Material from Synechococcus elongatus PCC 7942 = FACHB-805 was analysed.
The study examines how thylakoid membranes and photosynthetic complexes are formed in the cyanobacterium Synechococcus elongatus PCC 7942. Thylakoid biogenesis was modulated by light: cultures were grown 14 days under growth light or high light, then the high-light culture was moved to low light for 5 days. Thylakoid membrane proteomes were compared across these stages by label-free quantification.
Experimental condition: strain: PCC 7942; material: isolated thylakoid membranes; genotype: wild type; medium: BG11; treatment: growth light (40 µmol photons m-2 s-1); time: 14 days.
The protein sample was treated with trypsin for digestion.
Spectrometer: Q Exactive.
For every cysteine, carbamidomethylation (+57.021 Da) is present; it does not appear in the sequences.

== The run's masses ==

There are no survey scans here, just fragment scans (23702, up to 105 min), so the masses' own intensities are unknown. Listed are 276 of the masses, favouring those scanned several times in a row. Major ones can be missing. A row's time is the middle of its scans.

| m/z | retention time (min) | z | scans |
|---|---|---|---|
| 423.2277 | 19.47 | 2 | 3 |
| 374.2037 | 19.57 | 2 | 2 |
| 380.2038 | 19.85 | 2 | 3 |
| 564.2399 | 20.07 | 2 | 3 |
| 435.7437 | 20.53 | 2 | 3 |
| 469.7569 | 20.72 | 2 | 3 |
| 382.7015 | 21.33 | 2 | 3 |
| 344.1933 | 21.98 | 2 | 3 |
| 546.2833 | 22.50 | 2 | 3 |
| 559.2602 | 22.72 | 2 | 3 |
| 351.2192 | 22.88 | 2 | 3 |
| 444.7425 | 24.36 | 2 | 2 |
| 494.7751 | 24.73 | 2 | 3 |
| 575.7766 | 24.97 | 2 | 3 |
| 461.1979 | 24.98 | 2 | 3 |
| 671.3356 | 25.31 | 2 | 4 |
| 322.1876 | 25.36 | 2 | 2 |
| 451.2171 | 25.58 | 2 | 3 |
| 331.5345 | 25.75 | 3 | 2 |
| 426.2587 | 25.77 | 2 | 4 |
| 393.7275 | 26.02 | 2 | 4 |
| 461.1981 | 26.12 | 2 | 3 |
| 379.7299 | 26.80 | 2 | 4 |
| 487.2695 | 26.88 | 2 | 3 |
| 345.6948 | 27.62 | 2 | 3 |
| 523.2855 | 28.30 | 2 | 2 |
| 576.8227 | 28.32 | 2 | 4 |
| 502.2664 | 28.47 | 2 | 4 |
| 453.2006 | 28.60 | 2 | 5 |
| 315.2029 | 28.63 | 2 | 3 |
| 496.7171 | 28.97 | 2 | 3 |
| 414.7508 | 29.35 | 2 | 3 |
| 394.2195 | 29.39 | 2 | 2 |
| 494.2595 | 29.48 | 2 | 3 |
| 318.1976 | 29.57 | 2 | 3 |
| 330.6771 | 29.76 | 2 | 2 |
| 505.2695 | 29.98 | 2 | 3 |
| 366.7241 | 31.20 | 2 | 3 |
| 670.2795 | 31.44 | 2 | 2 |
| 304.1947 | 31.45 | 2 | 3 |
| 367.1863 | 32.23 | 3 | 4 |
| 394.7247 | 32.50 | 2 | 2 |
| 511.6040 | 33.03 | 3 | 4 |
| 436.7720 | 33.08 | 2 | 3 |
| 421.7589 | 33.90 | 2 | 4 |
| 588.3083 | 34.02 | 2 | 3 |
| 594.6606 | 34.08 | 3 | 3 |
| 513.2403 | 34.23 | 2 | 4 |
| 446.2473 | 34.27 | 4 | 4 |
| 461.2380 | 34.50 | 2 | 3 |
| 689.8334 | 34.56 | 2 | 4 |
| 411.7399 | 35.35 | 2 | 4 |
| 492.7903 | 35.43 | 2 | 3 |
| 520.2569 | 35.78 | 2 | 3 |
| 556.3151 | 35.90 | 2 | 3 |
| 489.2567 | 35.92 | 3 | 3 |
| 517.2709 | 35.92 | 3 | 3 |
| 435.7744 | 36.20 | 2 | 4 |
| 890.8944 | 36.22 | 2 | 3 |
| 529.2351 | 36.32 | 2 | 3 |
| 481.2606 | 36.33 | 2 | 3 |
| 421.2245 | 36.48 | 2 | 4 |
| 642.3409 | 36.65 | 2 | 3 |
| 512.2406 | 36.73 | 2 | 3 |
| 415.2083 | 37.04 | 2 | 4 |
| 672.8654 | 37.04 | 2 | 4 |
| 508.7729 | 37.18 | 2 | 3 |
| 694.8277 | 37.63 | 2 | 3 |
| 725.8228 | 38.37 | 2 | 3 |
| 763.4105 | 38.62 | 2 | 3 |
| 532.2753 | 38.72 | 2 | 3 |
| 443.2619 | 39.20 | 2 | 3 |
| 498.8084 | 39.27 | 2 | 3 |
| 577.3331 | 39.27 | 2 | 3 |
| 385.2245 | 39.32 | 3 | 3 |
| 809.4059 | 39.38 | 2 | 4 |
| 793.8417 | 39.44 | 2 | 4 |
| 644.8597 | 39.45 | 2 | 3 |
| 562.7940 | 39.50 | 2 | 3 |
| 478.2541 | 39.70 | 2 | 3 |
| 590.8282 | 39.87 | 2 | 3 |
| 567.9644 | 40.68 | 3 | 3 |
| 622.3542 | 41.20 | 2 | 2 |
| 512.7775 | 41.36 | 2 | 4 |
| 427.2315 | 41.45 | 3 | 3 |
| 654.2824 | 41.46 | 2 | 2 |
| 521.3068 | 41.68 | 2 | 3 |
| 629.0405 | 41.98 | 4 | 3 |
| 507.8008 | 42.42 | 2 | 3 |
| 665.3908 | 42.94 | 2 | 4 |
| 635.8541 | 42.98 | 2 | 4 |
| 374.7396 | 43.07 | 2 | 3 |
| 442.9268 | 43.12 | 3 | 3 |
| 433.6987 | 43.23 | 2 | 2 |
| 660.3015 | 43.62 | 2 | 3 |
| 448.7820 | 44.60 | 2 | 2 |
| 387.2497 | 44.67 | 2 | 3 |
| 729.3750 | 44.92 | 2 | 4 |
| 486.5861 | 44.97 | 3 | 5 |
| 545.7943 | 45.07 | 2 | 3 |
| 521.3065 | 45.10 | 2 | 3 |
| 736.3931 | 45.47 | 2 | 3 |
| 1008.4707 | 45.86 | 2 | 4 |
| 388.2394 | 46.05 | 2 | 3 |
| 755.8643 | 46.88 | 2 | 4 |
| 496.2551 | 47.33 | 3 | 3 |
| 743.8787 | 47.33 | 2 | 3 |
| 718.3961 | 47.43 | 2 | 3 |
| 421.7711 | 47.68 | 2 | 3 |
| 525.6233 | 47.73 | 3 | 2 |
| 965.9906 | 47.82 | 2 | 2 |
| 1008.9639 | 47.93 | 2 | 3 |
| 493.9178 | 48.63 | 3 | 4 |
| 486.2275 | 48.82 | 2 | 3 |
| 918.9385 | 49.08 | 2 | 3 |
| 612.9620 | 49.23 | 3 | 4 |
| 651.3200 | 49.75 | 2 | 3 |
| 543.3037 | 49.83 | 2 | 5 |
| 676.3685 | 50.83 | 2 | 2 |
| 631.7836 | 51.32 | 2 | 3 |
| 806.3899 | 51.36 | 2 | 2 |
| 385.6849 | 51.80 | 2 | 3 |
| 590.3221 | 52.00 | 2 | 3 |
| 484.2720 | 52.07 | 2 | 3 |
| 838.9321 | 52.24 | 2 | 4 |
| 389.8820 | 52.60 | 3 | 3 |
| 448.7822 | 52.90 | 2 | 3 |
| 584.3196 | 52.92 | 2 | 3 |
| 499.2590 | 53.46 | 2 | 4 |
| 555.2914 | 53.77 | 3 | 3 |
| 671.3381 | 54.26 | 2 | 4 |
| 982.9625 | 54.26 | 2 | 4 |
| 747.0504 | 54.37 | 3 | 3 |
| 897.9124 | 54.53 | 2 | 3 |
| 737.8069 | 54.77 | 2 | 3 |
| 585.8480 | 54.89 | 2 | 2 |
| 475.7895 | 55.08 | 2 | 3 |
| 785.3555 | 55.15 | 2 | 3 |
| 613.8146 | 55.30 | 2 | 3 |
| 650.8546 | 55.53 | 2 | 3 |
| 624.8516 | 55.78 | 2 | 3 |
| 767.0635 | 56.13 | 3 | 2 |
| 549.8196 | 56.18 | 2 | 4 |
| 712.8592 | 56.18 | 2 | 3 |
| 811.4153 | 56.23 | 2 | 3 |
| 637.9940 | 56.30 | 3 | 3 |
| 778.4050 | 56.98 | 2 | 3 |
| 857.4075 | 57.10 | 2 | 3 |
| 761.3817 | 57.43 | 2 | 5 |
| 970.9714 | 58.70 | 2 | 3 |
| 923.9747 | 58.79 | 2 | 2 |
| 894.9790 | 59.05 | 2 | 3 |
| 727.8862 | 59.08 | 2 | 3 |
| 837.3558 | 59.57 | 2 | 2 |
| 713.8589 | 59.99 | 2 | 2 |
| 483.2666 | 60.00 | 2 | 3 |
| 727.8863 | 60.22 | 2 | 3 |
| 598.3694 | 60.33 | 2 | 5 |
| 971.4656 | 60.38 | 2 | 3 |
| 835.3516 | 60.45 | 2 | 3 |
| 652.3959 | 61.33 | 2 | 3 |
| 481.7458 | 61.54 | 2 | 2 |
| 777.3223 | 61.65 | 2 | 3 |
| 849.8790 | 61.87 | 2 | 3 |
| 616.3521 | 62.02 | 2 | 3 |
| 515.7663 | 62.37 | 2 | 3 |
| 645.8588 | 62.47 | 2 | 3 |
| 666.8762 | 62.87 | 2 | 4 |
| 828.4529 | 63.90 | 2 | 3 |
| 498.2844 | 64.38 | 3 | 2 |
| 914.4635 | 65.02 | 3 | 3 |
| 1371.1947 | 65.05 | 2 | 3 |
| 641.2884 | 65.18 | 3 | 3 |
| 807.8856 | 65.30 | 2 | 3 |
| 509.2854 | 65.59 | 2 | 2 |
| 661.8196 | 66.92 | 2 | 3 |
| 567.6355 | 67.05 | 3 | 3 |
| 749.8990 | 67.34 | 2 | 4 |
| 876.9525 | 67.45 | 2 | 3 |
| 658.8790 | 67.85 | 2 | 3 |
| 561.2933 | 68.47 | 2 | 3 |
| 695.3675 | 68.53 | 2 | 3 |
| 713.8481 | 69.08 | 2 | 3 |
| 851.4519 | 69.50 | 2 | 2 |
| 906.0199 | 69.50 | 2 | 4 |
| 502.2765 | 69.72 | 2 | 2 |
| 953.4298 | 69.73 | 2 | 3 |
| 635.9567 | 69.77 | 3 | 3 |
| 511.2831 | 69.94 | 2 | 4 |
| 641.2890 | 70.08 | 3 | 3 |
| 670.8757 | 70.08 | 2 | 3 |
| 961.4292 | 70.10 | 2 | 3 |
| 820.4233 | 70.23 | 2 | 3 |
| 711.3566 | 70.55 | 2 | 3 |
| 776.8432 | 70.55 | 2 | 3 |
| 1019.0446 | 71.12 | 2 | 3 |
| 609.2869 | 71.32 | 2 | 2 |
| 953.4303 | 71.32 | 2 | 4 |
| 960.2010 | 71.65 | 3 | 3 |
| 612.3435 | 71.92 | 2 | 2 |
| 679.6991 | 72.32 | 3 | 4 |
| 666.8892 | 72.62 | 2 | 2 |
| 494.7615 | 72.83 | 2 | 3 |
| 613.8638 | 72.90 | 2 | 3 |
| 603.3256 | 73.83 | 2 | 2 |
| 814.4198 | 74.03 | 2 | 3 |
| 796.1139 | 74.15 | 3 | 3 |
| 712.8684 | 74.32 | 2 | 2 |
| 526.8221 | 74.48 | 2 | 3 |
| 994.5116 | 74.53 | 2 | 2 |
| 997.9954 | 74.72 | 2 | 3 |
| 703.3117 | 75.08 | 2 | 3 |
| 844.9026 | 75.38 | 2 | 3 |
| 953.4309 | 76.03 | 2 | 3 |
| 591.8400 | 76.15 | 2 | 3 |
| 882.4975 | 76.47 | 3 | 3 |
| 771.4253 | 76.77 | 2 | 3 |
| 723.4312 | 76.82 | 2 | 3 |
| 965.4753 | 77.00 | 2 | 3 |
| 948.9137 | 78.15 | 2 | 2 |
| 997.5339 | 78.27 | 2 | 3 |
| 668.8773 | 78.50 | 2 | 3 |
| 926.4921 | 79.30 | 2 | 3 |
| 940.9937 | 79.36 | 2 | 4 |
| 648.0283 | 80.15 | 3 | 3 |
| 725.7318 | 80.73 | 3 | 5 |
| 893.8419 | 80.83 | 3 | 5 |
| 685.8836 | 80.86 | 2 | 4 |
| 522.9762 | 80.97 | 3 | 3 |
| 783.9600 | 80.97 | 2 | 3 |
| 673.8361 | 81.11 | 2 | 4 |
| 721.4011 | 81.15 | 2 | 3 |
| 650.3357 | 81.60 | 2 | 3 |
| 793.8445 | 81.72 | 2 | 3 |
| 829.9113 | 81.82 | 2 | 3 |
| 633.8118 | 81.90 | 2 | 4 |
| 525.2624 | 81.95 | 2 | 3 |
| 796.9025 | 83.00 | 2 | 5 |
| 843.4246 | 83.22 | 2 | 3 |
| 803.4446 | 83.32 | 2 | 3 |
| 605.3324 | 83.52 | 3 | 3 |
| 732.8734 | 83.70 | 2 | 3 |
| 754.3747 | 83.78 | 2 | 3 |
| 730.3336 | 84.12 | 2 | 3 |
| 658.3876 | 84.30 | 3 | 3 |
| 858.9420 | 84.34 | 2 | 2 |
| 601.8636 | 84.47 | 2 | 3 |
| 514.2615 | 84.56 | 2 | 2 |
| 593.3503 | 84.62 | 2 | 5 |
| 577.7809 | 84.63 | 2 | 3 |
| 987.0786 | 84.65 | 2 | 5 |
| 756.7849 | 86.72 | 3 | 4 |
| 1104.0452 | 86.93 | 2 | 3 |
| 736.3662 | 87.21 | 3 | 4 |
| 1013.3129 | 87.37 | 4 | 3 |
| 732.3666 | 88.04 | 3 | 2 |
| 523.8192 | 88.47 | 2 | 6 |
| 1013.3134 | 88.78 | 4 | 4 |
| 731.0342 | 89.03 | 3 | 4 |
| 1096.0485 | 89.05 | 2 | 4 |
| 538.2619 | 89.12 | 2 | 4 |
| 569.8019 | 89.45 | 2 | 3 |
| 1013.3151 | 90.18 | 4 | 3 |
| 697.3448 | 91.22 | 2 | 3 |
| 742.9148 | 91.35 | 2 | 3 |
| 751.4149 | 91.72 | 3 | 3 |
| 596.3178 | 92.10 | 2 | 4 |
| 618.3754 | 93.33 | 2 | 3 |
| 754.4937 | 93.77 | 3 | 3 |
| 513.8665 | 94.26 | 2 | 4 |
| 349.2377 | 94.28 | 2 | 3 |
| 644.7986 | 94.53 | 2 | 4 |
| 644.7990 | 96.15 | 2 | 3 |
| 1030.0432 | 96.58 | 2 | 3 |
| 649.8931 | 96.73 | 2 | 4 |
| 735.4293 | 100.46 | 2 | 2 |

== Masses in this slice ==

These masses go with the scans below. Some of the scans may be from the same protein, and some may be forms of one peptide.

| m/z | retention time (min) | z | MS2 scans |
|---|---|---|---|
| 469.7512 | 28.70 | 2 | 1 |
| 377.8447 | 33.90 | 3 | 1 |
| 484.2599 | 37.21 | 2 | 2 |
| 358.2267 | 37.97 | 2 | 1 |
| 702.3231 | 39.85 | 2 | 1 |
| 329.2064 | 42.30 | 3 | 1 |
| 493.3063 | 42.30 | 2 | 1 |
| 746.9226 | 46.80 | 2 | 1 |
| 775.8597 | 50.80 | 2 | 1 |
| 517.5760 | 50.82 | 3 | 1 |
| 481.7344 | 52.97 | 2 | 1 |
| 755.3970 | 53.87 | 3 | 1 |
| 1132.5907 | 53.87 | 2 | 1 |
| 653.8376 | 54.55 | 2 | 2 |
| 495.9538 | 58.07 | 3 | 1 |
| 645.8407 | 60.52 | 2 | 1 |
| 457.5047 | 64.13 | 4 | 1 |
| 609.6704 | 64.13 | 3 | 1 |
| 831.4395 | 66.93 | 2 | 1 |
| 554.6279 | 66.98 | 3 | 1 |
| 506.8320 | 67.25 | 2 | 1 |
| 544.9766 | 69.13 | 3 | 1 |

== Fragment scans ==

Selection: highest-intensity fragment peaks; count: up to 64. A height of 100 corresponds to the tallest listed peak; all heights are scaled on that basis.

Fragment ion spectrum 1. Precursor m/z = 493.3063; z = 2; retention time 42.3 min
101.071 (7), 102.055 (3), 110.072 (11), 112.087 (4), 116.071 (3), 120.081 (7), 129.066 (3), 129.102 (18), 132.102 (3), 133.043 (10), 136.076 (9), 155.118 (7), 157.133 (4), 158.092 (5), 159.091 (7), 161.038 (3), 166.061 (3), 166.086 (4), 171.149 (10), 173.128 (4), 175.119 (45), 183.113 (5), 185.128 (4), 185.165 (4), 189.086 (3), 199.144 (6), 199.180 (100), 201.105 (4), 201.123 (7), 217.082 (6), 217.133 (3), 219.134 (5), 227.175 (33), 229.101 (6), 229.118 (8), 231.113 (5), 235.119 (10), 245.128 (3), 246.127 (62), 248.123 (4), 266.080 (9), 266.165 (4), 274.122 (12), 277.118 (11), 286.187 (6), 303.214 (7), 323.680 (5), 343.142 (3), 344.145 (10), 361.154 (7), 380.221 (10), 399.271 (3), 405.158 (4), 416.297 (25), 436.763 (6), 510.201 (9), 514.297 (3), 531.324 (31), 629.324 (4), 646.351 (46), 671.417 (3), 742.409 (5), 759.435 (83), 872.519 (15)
Peptide: LLLDDLKR
Certainty: very strong, 99%
Competing matches: none
Peak identities:
ion	m/z
a2	199.18
y6	759.44
y5	646.35
y1	175.12
b2	227.18
y4	531.32
y3	416.30
y7	872.52
y6++	380.22
int. LDD	344.15
int. LD	229.12
int. LD-CO	201.12
y2	303.21
y7++	436.76
y2-NH3	286.19
y5++	323.68
y6-NH3	742.41
y1-NH3	158.09
y5-NH3	629.32
y4++	266.17
imm. R-NH3	112.09
y4-NH3	514.30
y3-NH3	399.27

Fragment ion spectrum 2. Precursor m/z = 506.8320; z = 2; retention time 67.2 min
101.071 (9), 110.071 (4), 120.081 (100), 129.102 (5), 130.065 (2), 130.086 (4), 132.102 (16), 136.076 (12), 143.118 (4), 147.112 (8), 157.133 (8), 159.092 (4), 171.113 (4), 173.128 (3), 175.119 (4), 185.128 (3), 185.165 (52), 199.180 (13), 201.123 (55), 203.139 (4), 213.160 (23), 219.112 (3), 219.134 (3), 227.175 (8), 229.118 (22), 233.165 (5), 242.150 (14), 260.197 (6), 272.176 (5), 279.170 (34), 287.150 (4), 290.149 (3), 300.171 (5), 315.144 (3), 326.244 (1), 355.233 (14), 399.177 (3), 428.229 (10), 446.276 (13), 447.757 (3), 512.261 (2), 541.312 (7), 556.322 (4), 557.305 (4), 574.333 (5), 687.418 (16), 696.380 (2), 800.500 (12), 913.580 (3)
Peptide: VLILQWLK
Certainty: very strong, 99%
Competing matches: none
Peak identities:
ion	m/z
a2	185.17
b2	213.16
y5	687.42
int. ILQ	355.23
y3	446.28
y6	800.50
int. LQW	428.23
imm. Q	101.07
y1	147.11
int. ILQW	541.31
y2	260.20
y4	574.33
y1-H2O	129.10
y4-NH3	557.31
y1-NH3	130.09
imm. W	159.09
y4-H2O	556.32
y7	913.58
b3	326.24

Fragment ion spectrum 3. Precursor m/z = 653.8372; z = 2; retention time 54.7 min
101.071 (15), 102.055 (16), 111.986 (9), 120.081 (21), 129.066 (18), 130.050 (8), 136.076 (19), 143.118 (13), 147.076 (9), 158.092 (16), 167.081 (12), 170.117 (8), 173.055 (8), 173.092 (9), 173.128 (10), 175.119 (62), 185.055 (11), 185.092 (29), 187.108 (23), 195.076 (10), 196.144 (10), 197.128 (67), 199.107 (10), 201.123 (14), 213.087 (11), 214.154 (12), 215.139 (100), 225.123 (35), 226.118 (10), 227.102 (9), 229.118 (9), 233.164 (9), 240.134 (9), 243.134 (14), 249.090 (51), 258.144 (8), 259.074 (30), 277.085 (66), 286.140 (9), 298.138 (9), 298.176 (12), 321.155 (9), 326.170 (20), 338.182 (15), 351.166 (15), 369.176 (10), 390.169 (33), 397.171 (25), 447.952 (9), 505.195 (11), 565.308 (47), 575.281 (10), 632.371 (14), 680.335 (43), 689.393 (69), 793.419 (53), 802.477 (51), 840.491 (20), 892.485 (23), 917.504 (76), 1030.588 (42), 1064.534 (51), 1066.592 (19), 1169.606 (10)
Peptide: M[+15.9949]EIDLGSLASVR
Certainty: very strong, 99%
Competing matches: none
Peak identities:
ion	m/z
y9	917.50
y7	689.39
b2	277.09
y1	175.12
a2	249.09
y8	802.48
y10	1030.59
b3	390.17
b2-H2O	259.07
b3-CH4SO	326.17
imm. E	102.06
y1-NH3	158.09
y6	632.37
b2-CH4SO	213.09
b4	505.20
int. LGS-H2O	240.13
int. DLG	286.14
int. LGS	258.14

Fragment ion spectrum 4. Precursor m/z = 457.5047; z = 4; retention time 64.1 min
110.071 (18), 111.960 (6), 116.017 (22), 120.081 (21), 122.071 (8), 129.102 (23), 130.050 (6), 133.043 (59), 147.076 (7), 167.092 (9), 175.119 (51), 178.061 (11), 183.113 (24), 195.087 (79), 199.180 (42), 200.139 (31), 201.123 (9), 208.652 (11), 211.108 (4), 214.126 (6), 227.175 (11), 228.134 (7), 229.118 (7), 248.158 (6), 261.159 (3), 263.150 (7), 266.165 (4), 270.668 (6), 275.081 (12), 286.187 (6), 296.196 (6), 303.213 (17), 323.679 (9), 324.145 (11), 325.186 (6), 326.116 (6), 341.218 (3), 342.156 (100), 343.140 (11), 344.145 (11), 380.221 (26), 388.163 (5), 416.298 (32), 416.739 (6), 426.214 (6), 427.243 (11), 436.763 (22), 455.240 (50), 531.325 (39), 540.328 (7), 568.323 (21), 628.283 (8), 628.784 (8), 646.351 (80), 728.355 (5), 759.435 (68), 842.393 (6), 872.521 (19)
Compared with scan 1, the neutral mass is about 841.39 Da heavier. The peaks in common include that scan's y4, y4++, y5, y5++, y6, y6++, y7 and y7++.
Peptide: GHFLLCNLLLDDLKR
Certainty: very strong, 99%
Competing matches: none
Peak identities:
ion	m/z
b3	342.16
y5	646.35
b2	195.09
y6	759.44
imm. C(cam)	133.04
y1	175.12
b4	455.24
int. LL-CO	199.18
y4	531.33
y3	416.30
y3-NH3++	200.14
y6++	380.22
y7++	436.76
imm. F	120.08
b5	568.32
y7	872.52
imm. H	110.07
y2	303.21
int. CN	275.08
int. LDD	344.15
a4	427.24
b3-H2O	324.15
y3++	208.65
int. LL	227.18
a2	167.09
y5++	323.68
int. LD-CO	201.12
int. NL	228.13
a5	540.33
int. LD	229.12
y2-NH3	286.19
b7	842.39
int. LCN	388.16
b6	728.36
y4++	266.17
int. NLL	341.22
int. FL	261.16

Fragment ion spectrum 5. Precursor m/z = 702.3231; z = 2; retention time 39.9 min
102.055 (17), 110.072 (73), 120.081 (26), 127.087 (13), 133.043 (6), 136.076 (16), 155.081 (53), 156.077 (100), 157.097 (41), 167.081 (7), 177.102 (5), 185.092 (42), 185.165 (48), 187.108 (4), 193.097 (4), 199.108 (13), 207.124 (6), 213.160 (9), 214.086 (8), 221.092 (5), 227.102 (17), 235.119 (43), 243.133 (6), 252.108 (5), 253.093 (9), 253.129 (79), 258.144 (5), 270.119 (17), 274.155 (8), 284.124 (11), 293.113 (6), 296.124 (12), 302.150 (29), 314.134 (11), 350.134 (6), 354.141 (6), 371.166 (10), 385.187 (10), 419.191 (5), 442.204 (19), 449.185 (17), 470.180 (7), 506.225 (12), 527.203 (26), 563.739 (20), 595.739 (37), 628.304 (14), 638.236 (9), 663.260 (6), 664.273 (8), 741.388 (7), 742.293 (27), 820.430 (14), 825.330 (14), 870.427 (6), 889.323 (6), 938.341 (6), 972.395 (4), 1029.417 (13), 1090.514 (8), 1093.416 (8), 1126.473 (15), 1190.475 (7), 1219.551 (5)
Peptide: SPEGYEISVATNH
Certainty: very strong, 99%
Competing matches: none
Peak identities:
ion	m/z
y1	156.08
imm. H	110.07
b2	185.09
a2	157.10
y4	442.20
y2	270.12
imm. E	102.06
imm. Y	136.08
y6	628.30
b3-H2O	296.12
int. PEG	284.12
b3	314.13
y3	371.17
y2-NH3	253.09
y10	1090.51
b2-H2O	167.08
y7	741.39
int. EGY	350.13
y3-NH3	354.14
b6	663.26
y8	870.43
int. SVA	258.14
y11	1219.55
y2-H2O	252.11

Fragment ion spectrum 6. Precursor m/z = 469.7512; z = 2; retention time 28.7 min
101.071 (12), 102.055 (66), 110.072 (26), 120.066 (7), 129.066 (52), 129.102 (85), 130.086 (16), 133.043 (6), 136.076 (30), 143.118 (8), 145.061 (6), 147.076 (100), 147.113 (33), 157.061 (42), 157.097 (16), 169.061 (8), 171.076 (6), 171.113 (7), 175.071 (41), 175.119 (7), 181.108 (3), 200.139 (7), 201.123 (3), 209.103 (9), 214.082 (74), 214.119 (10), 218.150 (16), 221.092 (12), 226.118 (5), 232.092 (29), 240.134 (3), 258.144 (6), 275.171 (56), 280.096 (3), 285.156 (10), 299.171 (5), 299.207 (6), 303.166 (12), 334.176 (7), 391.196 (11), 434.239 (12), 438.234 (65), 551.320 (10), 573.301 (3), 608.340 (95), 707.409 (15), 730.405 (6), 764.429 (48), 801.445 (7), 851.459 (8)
Peptide: SSGVGLYGAK
Certainty: very strong, 99%
Competing matches: none
Peak identities:
ion	m/z
a2	147.08
y6	608.34
y1-H2O	129.10
b3-H2O	214.08
y4	438.23
y3	275.17
int. GA	129.07
y8	764.43
b2-H2O	157.06
b2	175.07
y1	147.11
imm. Y	136.08
b3	232.09
y2	218.15
int. GV	157.10
y1-NH3	130.09
y7	707.41
int. YG	221.09
int. GA-CO	101.07
int. GLYG	391.20
int. GVG	214.12
y5	551.32
int. GL-CO	143.12
y9	851.46
int. GLY	334.18
int. GL	171.11
y2-H2O	200.14
int. SG	145.06
y3-NH3	258.14
y2-NH3	201.12

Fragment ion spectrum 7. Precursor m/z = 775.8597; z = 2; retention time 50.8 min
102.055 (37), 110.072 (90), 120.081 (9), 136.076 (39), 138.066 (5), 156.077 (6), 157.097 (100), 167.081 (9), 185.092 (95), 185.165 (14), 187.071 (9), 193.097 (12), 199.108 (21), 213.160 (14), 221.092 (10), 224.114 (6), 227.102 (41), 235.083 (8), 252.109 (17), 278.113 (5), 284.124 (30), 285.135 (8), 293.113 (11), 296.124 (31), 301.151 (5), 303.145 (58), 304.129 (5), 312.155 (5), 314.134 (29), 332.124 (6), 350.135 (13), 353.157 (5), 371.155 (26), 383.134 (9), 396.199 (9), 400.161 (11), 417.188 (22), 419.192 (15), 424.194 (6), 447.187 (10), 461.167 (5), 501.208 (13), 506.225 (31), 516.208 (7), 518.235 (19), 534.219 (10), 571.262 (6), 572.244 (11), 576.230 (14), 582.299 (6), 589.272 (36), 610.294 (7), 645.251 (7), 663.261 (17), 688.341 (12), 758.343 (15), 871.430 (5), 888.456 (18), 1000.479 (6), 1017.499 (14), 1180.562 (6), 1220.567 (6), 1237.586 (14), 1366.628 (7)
Compared with scan 5, this peptide measures about 147.07 Da heavier. The peaks in common include that scan's b2, b3 and b6. Shifted by that mass: scan 5's y1 to 303.15 (y2 here), y2 to 417.19 (y3 here), y3 to 518.24 (y4 here), y4 to 589.27 (y5 here), y7 to 888.46 (y8 here).
Peptide: SPEGYEISVATNHF
Certainty: very strong, 99%
Competing matches: none
Peak identities:
ion	m/z
a2	157.10
b2	185.09
imm. H	110.07
y2	303.15
int. PE	227.10
imm. Y	136.08
imm. E	102.06
y5	589.27
a5	506.23
b3-H2O	296.12
int. PEG	284.12
b3	314.13
b4	371.16
y3	417.19
int. PE-CO	199.11
y4	518.24
y8	888.46
b6	663.26
int. NH	252.11
int. PEGYE	576.23
y11	1237.59
y9	1017.50
y4-NH3	501.21
int. EGY	350.14
int. GY-CO	193.10
y6	688.34
y3-NH3	400.16
int. YE	293.11
y5-NH3	572.24
int. GY	221.09
b5	534.22
int. PEGY	447.19
b2-H2O	167.08
imm. F	120.08
int. EG	187.07
y2-H2O	285.14
b5-H2O	516.21
b6-H2O	645.25
y12	1366.63
y11-H2O++	610.29
y10	1180.56
int. NH-CO	224.11
y9-NH3	1000.48
int. EGY-H2O	332.12
y5-H2O	571.26
y11-NH3	1220.57
int. ATNH	424.19
int. TNH	353.16
y8-NH3	871.43

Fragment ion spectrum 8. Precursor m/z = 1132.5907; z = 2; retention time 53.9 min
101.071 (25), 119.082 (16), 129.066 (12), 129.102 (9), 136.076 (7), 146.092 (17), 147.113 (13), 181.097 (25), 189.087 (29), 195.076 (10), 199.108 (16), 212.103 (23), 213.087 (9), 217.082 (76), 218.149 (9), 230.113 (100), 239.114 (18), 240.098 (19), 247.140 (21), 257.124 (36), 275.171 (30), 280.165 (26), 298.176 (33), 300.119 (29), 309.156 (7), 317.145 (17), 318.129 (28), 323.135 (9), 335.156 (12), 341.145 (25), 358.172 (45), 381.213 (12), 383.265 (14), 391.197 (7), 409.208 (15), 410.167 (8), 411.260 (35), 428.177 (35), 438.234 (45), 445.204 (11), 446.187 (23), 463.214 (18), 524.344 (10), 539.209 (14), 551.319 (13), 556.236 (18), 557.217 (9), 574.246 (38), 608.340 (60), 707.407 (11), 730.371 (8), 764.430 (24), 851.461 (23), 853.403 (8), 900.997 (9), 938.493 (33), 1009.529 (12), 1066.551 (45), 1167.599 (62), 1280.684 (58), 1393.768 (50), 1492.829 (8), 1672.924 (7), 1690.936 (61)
Compared with scan 6, this peptide measures about 1325.68 Da heavier. Shared peaks include scan 6's y2, y3, y4, y5, y6, y7, y8 and y9.
Peptide: SETQQPTVIITGASSGVGLYGAK
Certainty: very strong, 99%
Competing matches: none
Peak identities:
ion	m/z
int. TQ	230.11
b2	217.08
y13	1167.60
y18	1690.94
y6	608.34
y14	1280.68
y15	1393.77
y12	1066.55
int. TQQ	358.17
y4	438.23
b5	574.25
int. QQ	257.12
int. PTVI	411.26
b4-H2O	428.18
int. PTV	298.18
y10	938.49
y3	275.17
b3-H2O	300.12
a2	189.09
b3	318.13
int. PTV-H2O	280.17
imm. Q	101.07
int. PT-H2O	181.10
y8	764.43
b4	446.19
y9	851.46
int. TQ-H2O	212.10
b5-H2O	556.24
int. TGAS	317.15
int. PT	199.11
y5	551.32
y1	147.11
int. GA	129.07
y11	1009.53
y7	707.41
int. PTVII	524.34
b5-NH3	557.22
y1-H2O	129.10
y19-H2O++	901.00
y2	218.15
b8-H2O	853.40
y16	1492.83
int. GLYG	391.20
imm. Y	136.08
y18-H2O	1672.92

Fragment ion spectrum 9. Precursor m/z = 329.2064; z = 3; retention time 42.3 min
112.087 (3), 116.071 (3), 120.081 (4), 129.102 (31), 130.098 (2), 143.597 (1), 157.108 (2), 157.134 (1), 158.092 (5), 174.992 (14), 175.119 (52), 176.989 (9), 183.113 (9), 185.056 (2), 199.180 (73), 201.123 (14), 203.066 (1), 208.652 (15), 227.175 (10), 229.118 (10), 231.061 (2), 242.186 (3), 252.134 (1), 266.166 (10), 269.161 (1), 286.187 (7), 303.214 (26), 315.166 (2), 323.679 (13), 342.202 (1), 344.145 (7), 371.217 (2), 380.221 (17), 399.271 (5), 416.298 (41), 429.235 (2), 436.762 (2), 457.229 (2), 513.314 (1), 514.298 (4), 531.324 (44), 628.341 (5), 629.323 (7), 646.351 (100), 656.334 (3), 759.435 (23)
The same neutral mass as scan 1, in a different charge state and at about the same time. The peaks in common include that scan's y3, y4, y4++, y5, y5++, y6, y6++ and y7++.
Peptide: LLLDDLKR
Certainty: very strong, 99%
Competing matches: none
Peak identities:
ion	m/z
y5	646.35
a2	199.18
y1	175.12
y4	531.32
y3	416.30
y2	303.21
y6	759.44
y6++	380.22
y3++	208.65
int. LD-CO	201.12
y5++	323.68
b2	227.18
int. LD	229.12
y4++	266.17
int. LDD	344.15
y2-NH3	286.19
y5-NH3	629.32
y1-NH3	158.09
y5-H2O	628.34
y3-NH3	399.27
y4-NH3	514.30
int. LK	242.19
imm. R-NH3	112.09
int. DD	231.06
y5-NH3++	315.17
y6-H2O++	371.22
y7++	436.76
int. LLDD	457.23
y1-H2O	157.11
int. DD-CO	203.07
int. LLD	342.20
y2-NH3++	143.60
y4-H2O	513.31

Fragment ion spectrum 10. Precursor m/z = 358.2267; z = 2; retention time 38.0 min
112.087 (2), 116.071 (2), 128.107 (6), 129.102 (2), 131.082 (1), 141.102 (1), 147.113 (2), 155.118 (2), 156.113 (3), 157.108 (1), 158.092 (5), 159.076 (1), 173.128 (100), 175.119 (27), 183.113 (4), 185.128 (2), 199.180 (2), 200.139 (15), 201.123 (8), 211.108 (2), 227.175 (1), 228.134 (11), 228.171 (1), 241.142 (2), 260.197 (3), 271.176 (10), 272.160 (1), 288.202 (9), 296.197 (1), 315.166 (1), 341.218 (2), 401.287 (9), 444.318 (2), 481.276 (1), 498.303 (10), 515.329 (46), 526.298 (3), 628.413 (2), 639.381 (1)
Peptide: SIGLGIR
Certainty: weak, 45%
Competing matches: SIGGLIR (very weak, 5%)
Two adjacent residues could be the other way round.
Peak identities (top candidate):
ion	m/z
a2	173.13
y5	515.33
y1	175.12
int. GLG	228.13
y2-NH3	271.18
y5-NH3	498.30
y2	288.20
b2	201.12
y1-NH3	158.09
b2-H2O	183.11
y6	628.41
int. IGLG	341.22
imm. R-NH3	112.09
y1-H2O	157.11

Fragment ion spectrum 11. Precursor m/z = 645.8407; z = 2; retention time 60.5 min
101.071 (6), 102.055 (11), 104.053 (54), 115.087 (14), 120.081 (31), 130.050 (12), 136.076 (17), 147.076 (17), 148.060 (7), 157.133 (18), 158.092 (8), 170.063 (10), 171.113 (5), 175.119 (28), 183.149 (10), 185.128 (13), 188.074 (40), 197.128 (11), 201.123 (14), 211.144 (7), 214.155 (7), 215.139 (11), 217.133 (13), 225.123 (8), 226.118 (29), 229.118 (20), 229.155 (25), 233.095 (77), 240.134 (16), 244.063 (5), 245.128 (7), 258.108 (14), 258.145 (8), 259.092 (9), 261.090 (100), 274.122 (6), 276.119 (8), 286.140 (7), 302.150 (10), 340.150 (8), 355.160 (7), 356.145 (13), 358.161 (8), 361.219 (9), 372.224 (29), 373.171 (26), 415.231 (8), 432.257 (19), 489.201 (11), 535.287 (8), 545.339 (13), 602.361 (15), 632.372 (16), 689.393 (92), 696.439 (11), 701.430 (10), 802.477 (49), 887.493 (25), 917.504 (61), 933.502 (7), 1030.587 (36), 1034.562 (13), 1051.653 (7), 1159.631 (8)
Compared with scan 3, this peptide measures about 15.99 Da lighter. Recurring here: scan 3's y1, y6, y7, y8, y9 and y10. Shifted by that mass: that scan's b2 to 261.09, b4 to 489.20.
Peptide: MEIDLGSLASVR
Certainty: very strong, 99%
Competing matches: none
Peak identities:
ion	m/z
b2	261.09
y7	689.39
a2	233.10
y9	917.50
imm. M	104.05
y8	802.48
y10	1030.59
y1	175.12
int. DLGS	373.17
int. ID	229.12
y4	432.26
int. LA-CO	157.13
y6	632.37
int. LGS-H2O	240.13
int. SL	201.12
y5	545.34
int. LA	185.13
b4	489.20
imm. E	102.06
y3	361.22
int. LGS	258.15
y4-NH3	415.23
int. EID-H2O	340.15
y1-NH3	158.09
y11	1159.63
int. EID	358.16
int. DLG	286.14
int. LG	171.11

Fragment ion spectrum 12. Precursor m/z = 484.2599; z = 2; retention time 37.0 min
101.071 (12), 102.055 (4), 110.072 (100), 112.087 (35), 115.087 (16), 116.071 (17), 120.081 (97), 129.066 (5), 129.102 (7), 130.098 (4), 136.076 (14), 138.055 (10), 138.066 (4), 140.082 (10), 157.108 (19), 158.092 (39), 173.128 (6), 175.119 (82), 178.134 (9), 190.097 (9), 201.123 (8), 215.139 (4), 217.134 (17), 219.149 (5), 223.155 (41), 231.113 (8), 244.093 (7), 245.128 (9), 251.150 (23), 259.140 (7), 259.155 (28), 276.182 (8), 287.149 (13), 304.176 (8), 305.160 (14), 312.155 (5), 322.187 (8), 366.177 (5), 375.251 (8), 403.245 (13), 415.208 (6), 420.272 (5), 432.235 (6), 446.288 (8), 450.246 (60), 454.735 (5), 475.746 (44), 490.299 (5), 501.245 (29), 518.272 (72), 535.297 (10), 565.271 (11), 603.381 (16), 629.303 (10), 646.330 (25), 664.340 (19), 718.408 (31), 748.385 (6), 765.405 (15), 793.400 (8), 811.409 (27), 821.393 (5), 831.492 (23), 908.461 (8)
Peptide: RFVDQFR
Certainty: very strong, 99%
Competing matches: none
Peak identities:
ion	m/z
imm. F	120.08
y1	175.12
b4	518.27
y3	450.25
precursor-NH3++	475.75
y1-NH3	158.09
imm. R-NH3	112.09
b4-NH3	501.25
y6	811.41
b5	646.33
y1-H2O	157.11
y5	664.34
a6	765.41
y2-NH3	305.16
b2-NH3	287.15
b3	403.25
imm. Q	101.07
y4	565.27
b5-NH3	629.30
b6	793.40
a2	276.18
b2	304.18
y2	322.19
a3	375.25
int. DQ	244.09
y3-H2O	432.24
Likely co-fragmented peptide: HLDLTLTR, 2+, precursor 484.78. Ions: b2 251.15, b3 366.18, y4 490.30, y5 603.38, y6 718.41, y7 831.49

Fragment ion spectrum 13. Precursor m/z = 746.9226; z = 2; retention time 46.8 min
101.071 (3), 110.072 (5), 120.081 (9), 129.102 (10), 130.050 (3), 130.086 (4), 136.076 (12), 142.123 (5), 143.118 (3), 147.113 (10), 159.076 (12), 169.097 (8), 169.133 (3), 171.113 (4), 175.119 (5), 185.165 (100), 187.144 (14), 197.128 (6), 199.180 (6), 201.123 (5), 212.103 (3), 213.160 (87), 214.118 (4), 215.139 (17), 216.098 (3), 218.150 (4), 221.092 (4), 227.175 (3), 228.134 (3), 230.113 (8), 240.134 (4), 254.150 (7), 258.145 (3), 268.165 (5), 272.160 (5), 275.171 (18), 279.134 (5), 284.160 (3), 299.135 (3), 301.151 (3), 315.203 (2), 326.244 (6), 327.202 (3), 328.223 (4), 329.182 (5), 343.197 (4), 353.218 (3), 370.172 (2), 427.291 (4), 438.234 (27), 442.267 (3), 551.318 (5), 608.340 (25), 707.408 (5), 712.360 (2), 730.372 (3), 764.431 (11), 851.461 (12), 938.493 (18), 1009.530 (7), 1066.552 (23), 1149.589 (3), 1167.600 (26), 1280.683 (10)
Compared with scan 6, the neutral mass is about 554.34 Da heavier. Shared peaks include that scan's y2, y3, y4, y5, y6, y7, y8 and y9.
Peptide: VIITGASSGVGLYGAK
Certainty: very strong, 99%
Competing matches: none
Peak identities:
ion	m/z
a2	185.17
b2	213.16
y4	438.23
y13	1167.60
y6	608.34
y12	1066.55
y10	938.49
y3	275.17
int. IT	215.14
int. IT-CO	187.14
y9	851.46
int. TG	159.08
imm. Y	136.08
y8	764.43
y14	1280.68
y1-H2O	129.10
y1	147.11
int. TGA	230.11
int. ITG-H2O	254.15
y11	1009.53
b3	326.24
int. II-CO	199.18
int. IT-H2O	197.13
y5	551.32
y7	707.41
y2-NH3	201.12
int. ITG	272.16
b4	427.29
y2	218.15
y1-NH3	130.09
int. GL	171.11
int. IIT	328.22
int. YG	221.09
int. GVG	214.12
int. ITGA	343.20
int. II	227.18
int. TGA-H2O	212.10
y3-NH3	258.15
int. GL-CO	143.12
int. GAS	216.10
int. GVGL	327.20
y13-H2O	1149.59
int. SGVG	301.15

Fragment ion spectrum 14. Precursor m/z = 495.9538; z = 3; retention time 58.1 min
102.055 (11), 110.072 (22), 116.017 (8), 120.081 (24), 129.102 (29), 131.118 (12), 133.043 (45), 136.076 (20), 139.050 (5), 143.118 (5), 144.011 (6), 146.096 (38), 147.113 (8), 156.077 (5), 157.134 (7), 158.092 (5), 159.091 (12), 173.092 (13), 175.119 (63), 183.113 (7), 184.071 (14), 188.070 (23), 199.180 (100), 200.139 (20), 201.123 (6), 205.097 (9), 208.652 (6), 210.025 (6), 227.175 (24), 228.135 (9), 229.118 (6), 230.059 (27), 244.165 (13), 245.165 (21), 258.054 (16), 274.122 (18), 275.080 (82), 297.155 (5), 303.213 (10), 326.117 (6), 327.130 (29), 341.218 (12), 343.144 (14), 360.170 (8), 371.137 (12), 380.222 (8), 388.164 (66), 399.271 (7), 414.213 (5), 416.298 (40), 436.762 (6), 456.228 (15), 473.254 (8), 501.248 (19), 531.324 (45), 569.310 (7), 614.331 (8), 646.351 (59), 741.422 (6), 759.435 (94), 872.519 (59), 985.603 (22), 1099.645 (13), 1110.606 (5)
Compared with scan 4, the neutral mass is about 341.15 Da lighter. Shared peaks include that scan's y3, y3++, y4, y5, y6, y6++, y7 and y7++. Shifted by that mass: scan 4's b5 to 227.18 (b2 here), b7 to 501.25 (b4 here).
Peptide: LLCNLLLDDLKR
Certainty: very strong, 99%
Competing matches: none
Peak identities:
ion	m/z
a2	199.18
y6	759.44
int. CN	275.08
int. LCN	388.16
y1	175.12
y7	872.52
y5	646.35
imm. C(cam)	133.04
y4	531.32
y3	416.30
b2	227.18
y8	985.60
y3-NH3++	200.14
b4	501.25
int. LC	274.12
y9	1099.65
int. NLL	341.22
y2	303.21
int. NL	228.14
b5	614.33
a4	473.25
y6++	380.22
y3-NH3	399.27
int. LD	229.12
int. LD-CO	201.12
y3++	208.65
y6-H2O	741.42
y7++	436.76
y1-NH3	158.09

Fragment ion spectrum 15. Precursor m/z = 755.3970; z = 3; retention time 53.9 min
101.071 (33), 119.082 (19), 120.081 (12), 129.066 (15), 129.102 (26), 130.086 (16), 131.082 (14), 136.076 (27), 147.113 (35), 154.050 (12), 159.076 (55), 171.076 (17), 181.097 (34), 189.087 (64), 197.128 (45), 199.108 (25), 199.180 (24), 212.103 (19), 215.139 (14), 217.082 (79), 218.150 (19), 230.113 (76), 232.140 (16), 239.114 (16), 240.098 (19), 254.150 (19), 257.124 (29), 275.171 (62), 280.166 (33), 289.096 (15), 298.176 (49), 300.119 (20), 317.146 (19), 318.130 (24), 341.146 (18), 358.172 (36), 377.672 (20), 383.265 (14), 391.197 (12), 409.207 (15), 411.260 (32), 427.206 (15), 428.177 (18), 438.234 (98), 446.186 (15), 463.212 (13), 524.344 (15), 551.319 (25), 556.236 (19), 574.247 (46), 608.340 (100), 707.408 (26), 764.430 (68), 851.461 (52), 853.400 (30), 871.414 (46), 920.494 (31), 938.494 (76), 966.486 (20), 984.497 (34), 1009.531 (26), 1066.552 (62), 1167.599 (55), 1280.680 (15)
Same neutral mass as scan 8, at another charge and at about the same time. Recurring here: scan 8's y7, y8, y9, y10, y11, y12, y13 and y14.
Peptide: SETQQPTVIITGASSGVGLYGAK
Certainty: very strong, 99%
Competing matches: none
Peak identities:
ion	m/z
y6	608.34
y4	438.23
b2	217.08
int. TQ	230.11
y10	938.49
y8	764.43
a2	189.09
y3	275.17
y12	1066.55
int. TG	159.08
y13	1167.60
y9	851.46
int. PTV	298.18
b8	871.41
b5	574.25
int. IT-H2O	197.13
int. TQQ	358.17
y1	147.11
int. PT-H2O	181.10
b9	984.50
int. PTV-H2O	280.17
imm. Q	101.07
int. PTVI	411.26
b8-H2O	853.40
int. QQ	257.12
imm. Y	136.08
y11	1009.53
y1-H2O	129.10
y7	707.41
y5	551.32
int. PT	199.11
b3	318.13
b3-H2O	300.12
b9-H2O	966.49
int. TQ-H2O	212.10
b5-H2O	556.24
y2	218.15
int. TGAS	317.15
b4-H2O	428.18
y1-NH3	130.09
int. GA	129.07
int. PTVII	524.34
y14	1280.68
b4	446.19
int. TG-CO	131.08
int. IT	215.14
int. GLYG	391.20

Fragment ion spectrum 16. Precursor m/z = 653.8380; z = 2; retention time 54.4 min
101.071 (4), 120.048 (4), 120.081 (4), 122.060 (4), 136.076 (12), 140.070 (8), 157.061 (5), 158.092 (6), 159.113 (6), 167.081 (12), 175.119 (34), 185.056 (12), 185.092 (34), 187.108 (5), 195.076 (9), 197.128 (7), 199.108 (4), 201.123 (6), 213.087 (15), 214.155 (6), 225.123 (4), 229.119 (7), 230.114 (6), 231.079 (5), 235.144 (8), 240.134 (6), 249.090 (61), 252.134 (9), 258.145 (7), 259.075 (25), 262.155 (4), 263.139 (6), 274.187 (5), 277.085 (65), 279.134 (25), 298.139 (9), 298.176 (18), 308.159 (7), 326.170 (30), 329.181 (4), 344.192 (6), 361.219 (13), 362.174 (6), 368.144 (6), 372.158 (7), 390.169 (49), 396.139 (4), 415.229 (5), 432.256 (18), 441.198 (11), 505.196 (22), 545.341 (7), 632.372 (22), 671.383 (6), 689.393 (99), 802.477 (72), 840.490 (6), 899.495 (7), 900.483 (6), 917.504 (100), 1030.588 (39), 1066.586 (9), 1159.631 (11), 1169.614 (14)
Same precursor as scan 3 and at about the same time. Recurring here: scan 3's b3, b4, y1, y6, y7, y8, y9 and y10.
Peptide: M[+15.9949]EIDLGSLASVR
Certainty: very strong, 99%
Competing matches: none
Peak identities:
ion	m/z
y9	917.50
y7	689.39
y8	802.48
b2	277.09
a2	249.09
b3	390.17
y10	1030.59
y1	175.12
b3-CH4SO	326.17
b2-H2O	259.08
b4	505.20
y6	632.37
y4	432.26
b2-CH4SO	213.09
y3	361.22
b4-CH4SO	441.20
y11	1159.63
int. LGS	258.15
y5	545.34
y9-H2O	899.50
b3-H2O	372.16
int. ID	229.12
int. SL	201.12
int. LGS-H2O	240.13
y3-NH3	344.19
a3	362.17
y7-H2O	671.38
y1-NH3	158.09
y9-NH3	900.48
int. SV-CO	159.11
y4-NH3	415.23
int. SV	187.11
y2	274.19
int. GSLA	329.18
a1	120.05

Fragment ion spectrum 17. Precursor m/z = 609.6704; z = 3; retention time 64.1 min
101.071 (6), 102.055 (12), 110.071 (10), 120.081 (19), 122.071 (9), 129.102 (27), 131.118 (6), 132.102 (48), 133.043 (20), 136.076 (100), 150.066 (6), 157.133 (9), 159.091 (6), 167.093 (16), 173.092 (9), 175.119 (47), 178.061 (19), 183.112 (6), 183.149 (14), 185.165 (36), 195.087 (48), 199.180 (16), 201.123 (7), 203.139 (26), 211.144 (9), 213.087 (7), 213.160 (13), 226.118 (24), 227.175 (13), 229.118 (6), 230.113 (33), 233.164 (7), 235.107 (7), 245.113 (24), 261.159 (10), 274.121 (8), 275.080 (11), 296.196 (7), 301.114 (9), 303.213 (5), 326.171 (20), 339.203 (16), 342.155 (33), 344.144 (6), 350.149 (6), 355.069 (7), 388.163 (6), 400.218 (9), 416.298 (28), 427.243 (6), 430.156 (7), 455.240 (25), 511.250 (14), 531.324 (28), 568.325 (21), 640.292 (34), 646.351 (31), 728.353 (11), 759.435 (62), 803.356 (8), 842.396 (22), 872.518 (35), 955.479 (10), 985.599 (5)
The same neutral mass as scan 4, at another charge and at about the same time. The peaks in common include that scan's b7, y1, y2, y3, y4, y5, y6 and y7.
Peptide: GHFLLCNLLLDDLKR
Certainty: very strong, 99%
Competing matches: none
Peak identities:
ion	m/z
y6	759.44
b2	195.09
y1	175.12
y7	872.52
b3	342.16
y5	646.35
y3	416.30
y4	531.32
b4	455.24
b7	842.40
b5	568.33
imm. C(cam)	133.04
imm. F	120.08
a2	167.09
b6	728.35
b8	955.48
imm. H	110.07
int. LCN	388.16
a4	427.24
int. LDD	344.14
y2	303.21
y8	985.60

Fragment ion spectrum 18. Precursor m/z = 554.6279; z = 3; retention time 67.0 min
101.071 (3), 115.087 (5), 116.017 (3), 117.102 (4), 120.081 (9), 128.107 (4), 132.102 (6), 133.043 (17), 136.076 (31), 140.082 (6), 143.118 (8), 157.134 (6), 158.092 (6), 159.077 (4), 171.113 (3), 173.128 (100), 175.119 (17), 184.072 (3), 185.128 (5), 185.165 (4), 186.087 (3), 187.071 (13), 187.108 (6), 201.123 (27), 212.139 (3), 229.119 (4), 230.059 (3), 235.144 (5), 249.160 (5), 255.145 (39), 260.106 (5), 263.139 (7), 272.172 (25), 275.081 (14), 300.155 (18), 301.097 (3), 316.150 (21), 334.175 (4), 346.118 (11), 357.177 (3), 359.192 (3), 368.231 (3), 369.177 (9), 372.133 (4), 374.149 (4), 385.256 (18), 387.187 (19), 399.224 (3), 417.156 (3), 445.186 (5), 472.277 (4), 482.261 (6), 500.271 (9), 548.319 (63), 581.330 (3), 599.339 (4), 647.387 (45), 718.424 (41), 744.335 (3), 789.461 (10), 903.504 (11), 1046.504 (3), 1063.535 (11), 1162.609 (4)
Peptide: SLDALVCNAAVYLPR
Certainty: very strong, 99%
Competing matches: none
Peak identities:
ion	m/z
a2	173.13
y4	548.32
y5	647.39
y6	718.42
y2-NH3	255.15
imm. Y	136.08
b2	201.12
y2	272.17
b3	316.15
b4	387.19
int. LDA	300.16
y3	385.26
y1	175.12
imm. C(cam)	133.04
int. CN	275.08
int. DA	187.07
y9	1063.54
int. CNA	346.12
y8	903.50
y7	789.46
b4-H2O	369.18
b5	500.27
int. AV-CO	143.12
int. VY	263.14
b5-H2O	482.26
y1-NH3	158.09
int. AL-CO	157.13
int. VC	260.11
int. VY-CO	235.14
int. AL	185.13
int. VCNA	445.19
b6	599.34
int. AVY	334.18
int. DA-CO	159.08
y10	1162.61
int. VCN	374.15
a5	472.28
int. LD	229.12
int. NA	186.09
int. CNAA	417.16
int. DALV	399.22
int. AV	171.11
y3-NH3	368.23
b6-H2O	581.33
y9-NH3	1046.50
a4	359.19

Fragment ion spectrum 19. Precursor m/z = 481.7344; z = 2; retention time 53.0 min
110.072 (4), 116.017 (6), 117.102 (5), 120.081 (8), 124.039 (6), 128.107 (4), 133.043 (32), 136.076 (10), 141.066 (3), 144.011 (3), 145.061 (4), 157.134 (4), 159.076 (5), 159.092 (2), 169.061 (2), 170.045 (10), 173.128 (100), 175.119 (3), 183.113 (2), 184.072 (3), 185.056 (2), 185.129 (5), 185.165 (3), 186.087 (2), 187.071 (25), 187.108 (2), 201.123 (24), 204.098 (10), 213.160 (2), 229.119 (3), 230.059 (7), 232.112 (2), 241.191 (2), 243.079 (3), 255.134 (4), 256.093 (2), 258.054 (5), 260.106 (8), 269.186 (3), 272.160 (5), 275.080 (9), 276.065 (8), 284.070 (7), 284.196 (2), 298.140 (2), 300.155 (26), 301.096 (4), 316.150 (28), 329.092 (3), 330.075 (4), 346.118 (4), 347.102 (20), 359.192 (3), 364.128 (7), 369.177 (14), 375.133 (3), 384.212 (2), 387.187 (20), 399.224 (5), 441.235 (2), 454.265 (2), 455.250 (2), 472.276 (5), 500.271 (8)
Against scan 18, this peptide measures about 699.41 Da lighter. Recurring here: that scan's b2, b3, b4 and b5. Shifted by that mass: that scan's y8 to 204.10 (y2 here), y9 to 364.13 (y3 here).
Peptide: SLDALVCNA
Certainty: very strong, 99%
Competing matches: none
Peak identities:
ion	m/z
a2	173.13
imm. C(cam)	133.04
b3	316.15
int. LDA	300.16
y2-NH3	187.07
b2	201.12
b4	387.19
y3-NH3	347.10
b4-H2O	369.18
y2	204.10
int. CN	275.08
b5	500.27
int. VC	260.11
y3	364.13
int. AL	185.13
int. DALV	399.22
a5	472.28
y3-H2O	346.12
int. AL-CO	157.13
int. LD	229.12
int. LV-CO	185.17
a4	359.19
int. LV	213.16
b3-H2O	298.14
int. ALV	284.20
y2-H2O	186.09
b2-H2O	183.11
int. VC-CO	232.11

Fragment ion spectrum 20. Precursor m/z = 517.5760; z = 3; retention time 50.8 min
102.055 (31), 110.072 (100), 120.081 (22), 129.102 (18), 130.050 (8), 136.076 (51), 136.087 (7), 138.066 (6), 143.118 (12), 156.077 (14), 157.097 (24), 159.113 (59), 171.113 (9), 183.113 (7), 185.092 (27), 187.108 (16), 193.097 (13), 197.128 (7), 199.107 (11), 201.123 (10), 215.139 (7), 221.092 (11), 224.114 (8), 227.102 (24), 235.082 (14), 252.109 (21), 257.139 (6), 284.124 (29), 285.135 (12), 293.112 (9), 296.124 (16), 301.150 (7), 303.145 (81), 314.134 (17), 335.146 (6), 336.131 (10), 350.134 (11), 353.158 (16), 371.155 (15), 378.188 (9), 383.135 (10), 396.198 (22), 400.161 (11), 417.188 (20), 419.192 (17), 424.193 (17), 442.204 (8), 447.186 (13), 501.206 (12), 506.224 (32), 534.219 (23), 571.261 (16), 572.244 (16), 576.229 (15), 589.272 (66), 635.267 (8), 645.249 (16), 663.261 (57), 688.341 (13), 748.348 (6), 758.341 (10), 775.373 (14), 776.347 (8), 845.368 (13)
The same neutral mass as scan 7, in a different charge state and at about the same time. The peaks in common include scan 7's b3, b4, b5, b6, y2, y3, y5 and y6.
Peptide: SPEGYEISVATNHF
Certainty: very strong, 98%
Competing matches: none
Peak identities:
ion	m/z
imm. H	110.07
y2	303.15
y5	589.27
int. SV-CO	159.11
b6	663.26
imm. Y	136.08
a5	506.22
imm. E	102.06
int. PEG	284.12
b2	185.09
a2	157.10
int. PE	227.10
b5	534.22
imm. F	120.08
int. NH	252.11
y3	417.19
int. ATNH	424.19
b3	314.13
b3-H2O	296.12
int. SV	187.11
y5-H2O	571.26
int. TNH	353.16
b6-H2O	645.25
y5-NH3	572.24
int. PEGYE	576.23
b4	371.16
y7	775.37
b8-H2O	845.37
int. PEGY	447.19
y6	688.34
int. GY-CO	193.10
y4-NH3	501.21
y2-H2O	285.14
int. VA-CO	143.12
y3-NH3	400.16
int. EGY	350.13
int. PE-CO	199.11
int. GY	221.09
b7-H2O	758.34
int. IS	201.12
int. YE	293.11
int. VA	171.11
b7	776.35
int. NH-CO	224.11
a6	635.27
int. IS-H2O	183.11
int. TNH-H2O	335.15
a7	748.35

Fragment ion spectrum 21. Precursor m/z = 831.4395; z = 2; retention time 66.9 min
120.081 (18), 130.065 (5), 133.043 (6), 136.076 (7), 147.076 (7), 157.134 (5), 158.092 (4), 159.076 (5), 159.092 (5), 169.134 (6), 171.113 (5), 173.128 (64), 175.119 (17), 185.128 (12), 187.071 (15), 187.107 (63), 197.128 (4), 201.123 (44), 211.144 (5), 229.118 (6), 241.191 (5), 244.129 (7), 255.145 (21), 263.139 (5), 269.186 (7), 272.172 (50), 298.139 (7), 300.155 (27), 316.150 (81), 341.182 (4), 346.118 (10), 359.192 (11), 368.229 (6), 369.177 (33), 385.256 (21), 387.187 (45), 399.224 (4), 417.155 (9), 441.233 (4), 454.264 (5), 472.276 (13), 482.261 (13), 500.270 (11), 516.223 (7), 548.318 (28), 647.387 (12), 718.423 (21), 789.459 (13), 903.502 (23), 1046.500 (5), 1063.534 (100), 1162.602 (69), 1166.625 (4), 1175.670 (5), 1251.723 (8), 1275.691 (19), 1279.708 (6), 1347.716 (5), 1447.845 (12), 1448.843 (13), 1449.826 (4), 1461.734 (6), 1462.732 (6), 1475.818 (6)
Same neutral mass as scan 18, in a different charge state and at about the same time. The peaks in common include scan 18's y3, y4, y5, y6, y7, y8, y9 and y10.
Peptide: SLDALVCNAAVYLPR
Certainty: very strong, 99%
Competing matches: none
Peak identities:
ion	m/z
y9	1063.53
b3	316.15
y10	1162.60
a2	173.13
y2	272.17
b4	387.19
b2	201.12
b4-H2O	369.18
y4	548.32
int. LDA	300.16
y8	903.50
y3	385.26
y6	718.42
y2-NH3	255.15
y11	1275.69
y1	175.12
int. DA	187.07
b5-H2O	482.26
a5	472.28
y7	789.46
y5	647.39
int. AL	185.13
b5	500.27
a4	359.19
int. CNA	346.12
int. CNAA	417.16
imm. Y	136.08
b3-H2O	298.14
imm. C(cam)	133.04
int. LD	229.12
y3-NH3	368.23
int. AV	171.11
int. DA-CO	159.08
y9-NH3	1046.50
int. VY	263.14
int. AL-CO	157.13
int. LP	211.14
y1-NH3	158.09
int. DALV	399.22

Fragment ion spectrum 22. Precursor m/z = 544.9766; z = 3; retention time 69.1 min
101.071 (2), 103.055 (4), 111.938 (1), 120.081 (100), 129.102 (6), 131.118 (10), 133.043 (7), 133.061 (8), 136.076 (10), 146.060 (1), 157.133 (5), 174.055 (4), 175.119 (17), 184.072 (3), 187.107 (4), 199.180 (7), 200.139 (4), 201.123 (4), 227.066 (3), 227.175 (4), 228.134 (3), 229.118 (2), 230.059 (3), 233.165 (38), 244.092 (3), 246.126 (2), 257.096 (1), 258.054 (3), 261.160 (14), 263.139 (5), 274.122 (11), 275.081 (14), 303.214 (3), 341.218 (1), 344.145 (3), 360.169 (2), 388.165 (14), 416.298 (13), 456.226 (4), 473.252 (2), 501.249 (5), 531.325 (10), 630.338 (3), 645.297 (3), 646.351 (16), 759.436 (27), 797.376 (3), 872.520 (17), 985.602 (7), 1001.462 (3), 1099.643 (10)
Relative to scan 14, this peptide measures about 147.07 Da heavier. Recurring here: that scan's y2, y3, y4, y5, y6, y7, y8 and y9.
Peptide: FLLCNLLLDDLKR
Certainty: very strong, 99%
Competing matches: none
Peak identities:
ion	m/z
imm. F	120.08
a2	233.17
y6	759.44
y7	872.52
y1	175.12
y5	646.35
int. LCN	388.17
b2	261.16
int. CN	275.08
y3	416.30
int. LC	274.12
y4	531.33
y9	1099.64
imm. C(cam)	133.04
int. LL-CO	199.18
y8	985.60
int. LLCN	501.25
y3-NH3++	200.14
int. LL	227.18
int. LD-CO	201.12
y2	303.21
y10++	630.34
int. LDD	344.15
int. NL	228.13
int. LC-CO	246.13
int. LD	229.12
int. NLL	341.22

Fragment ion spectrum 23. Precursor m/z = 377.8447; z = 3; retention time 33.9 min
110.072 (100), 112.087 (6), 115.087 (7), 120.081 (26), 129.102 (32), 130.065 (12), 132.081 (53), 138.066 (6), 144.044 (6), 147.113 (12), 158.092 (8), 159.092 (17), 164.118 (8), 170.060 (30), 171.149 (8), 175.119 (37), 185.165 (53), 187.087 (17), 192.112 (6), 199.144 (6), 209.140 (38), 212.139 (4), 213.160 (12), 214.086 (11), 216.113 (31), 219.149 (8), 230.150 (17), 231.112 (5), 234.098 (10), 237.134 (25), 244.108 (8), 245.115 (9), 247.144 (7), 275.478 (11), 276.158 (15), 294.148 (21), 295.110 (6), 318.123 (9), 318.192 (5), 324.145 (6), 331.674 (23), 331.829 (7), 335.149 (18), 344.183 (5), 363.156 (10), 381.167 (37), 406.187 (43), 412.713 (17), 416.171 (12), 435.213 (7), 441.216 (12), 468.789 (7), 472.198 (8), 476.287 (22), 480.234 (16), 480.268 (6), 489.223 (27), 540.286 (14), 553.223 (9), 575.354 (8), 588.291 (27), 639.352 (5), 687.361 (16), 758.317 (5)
Peptide: GWHVVM[+15.9949]ACR
Certainty: very strong, 99%
Competing matches: none
Peak identities:
ion	m/z
imm. H	110.07
y3	406.19
y1	175.12
b3	381.17
a2	216.11
y4-CH4SO	489.22
y5-CH4SO	588.29
y2	335.15
imm. W	159.09
b4	480.23
y6-CH4SO	687.36
b3-H2O	363.16
y4	553.22
y2-NH3	318.12
b2	244.11
y1-NH3	158.09
imm. R-NH3	112.09

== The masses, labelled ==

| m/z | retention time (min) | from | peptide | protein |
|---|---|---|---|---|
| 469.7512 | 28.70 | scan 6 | SSGVGLYGAK | Protochlorophyllide reductase (Q935X4) |
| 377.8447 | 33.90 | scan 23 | GWHVVM[+15.9949]ACR | Protochlorophyllide reductase (Q935X4) |
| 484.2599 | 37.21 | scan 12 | RFVDQFR | Protochlorophyllide reductase (Q935X4) |
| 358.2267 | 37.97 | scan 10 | SIGLGIR (only a guess) | Cob(I)yrinic acid a,c-diamide adenosyltransferase (Q31NF3), if the peptide is right |
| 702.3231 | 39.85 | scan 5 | SPEGYEISVATNH | Protochlorophyllide reductase (Q935X4) |
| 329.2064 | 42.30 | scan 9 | LLLDDLKR | Protochlorophyllide reductase (Q935X4) |
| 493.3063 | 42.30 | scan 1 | LLLDDLKR | Protochlorophyllide reductase (Q935X4) |
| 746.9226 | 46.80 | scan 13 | VIITGASSGVGLYGAK | Protochlorophyllide reductase (Q935X4) |
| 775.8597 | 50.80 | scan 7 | SPEGYEISVATNHF | Protochlorophyllide reductase (Q935X4) |
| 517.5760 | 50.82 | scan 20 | SPEGYEISVATNHF | Protochlorophyllide reductase (Q935X4) |
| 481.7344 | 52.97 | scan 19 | SLDALVCNA | Protochlorophyllide reductase (Q935X4) |
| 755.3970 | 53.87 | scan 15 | SETQQPTVIITGASSGVGLYGAK | Protochlorophyllide reductase (Q935X4) |
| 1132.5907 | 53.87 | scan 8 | SETQQPTVIITGASSGVGLYGAK | Protochlorophyllide reductase (Q935X4) |
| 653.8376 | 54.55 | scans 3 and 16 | M[+15.9949]EIDLGSLASVR | Protochlorophyllide reductase (Q935X4) |
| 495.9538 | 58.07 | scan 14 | LLCNLLLDDLKR | Protochlorophyllide reductase (Q935X4) |
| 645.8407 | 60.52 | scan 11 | MEIDLGSLASVR | Protochlorophyllide reductase (Q935X4) |
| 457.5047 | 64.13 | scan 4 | GHFLLCNLLLDDLKR | Protochlorophyllide reductase (Q935X4) |
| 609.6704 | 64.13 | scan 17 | GHFLLCNLLLDDLKR | Protochlorophyllide reductase (Q935X4) |
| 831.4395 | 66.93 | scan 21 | SLDALVCNAAVYLPR | Protochlorophyllide reductase (Q935X4) |
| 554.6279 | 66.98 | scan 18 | SLDALVCNAAVYLPR | Protochlorophyllide reductase (Q935X4) |
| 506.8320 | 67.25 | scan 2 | VLILQWLK | Cob(I)yrinic acid a,c-diamide adenosyltransferase (Q31NF3) |
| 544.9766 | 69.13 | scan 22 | FLLCNLLLDDLKR | Protochlorophyllide reductase (Q935X4) |

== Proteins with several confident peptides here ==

- Scans 1, 3, 4, 5, 6, 7, 8, 9, 11, 12, 13, 14, 15, 16, 17, 18, 19, 20, 21, 22 and 23: 14 peptides of Protochlorophyllide reductase (SEA0022, Q935X4). These scans cover residues 2-24, 30-38, 60-78, 83-97 and 104-132 of its 321 residues.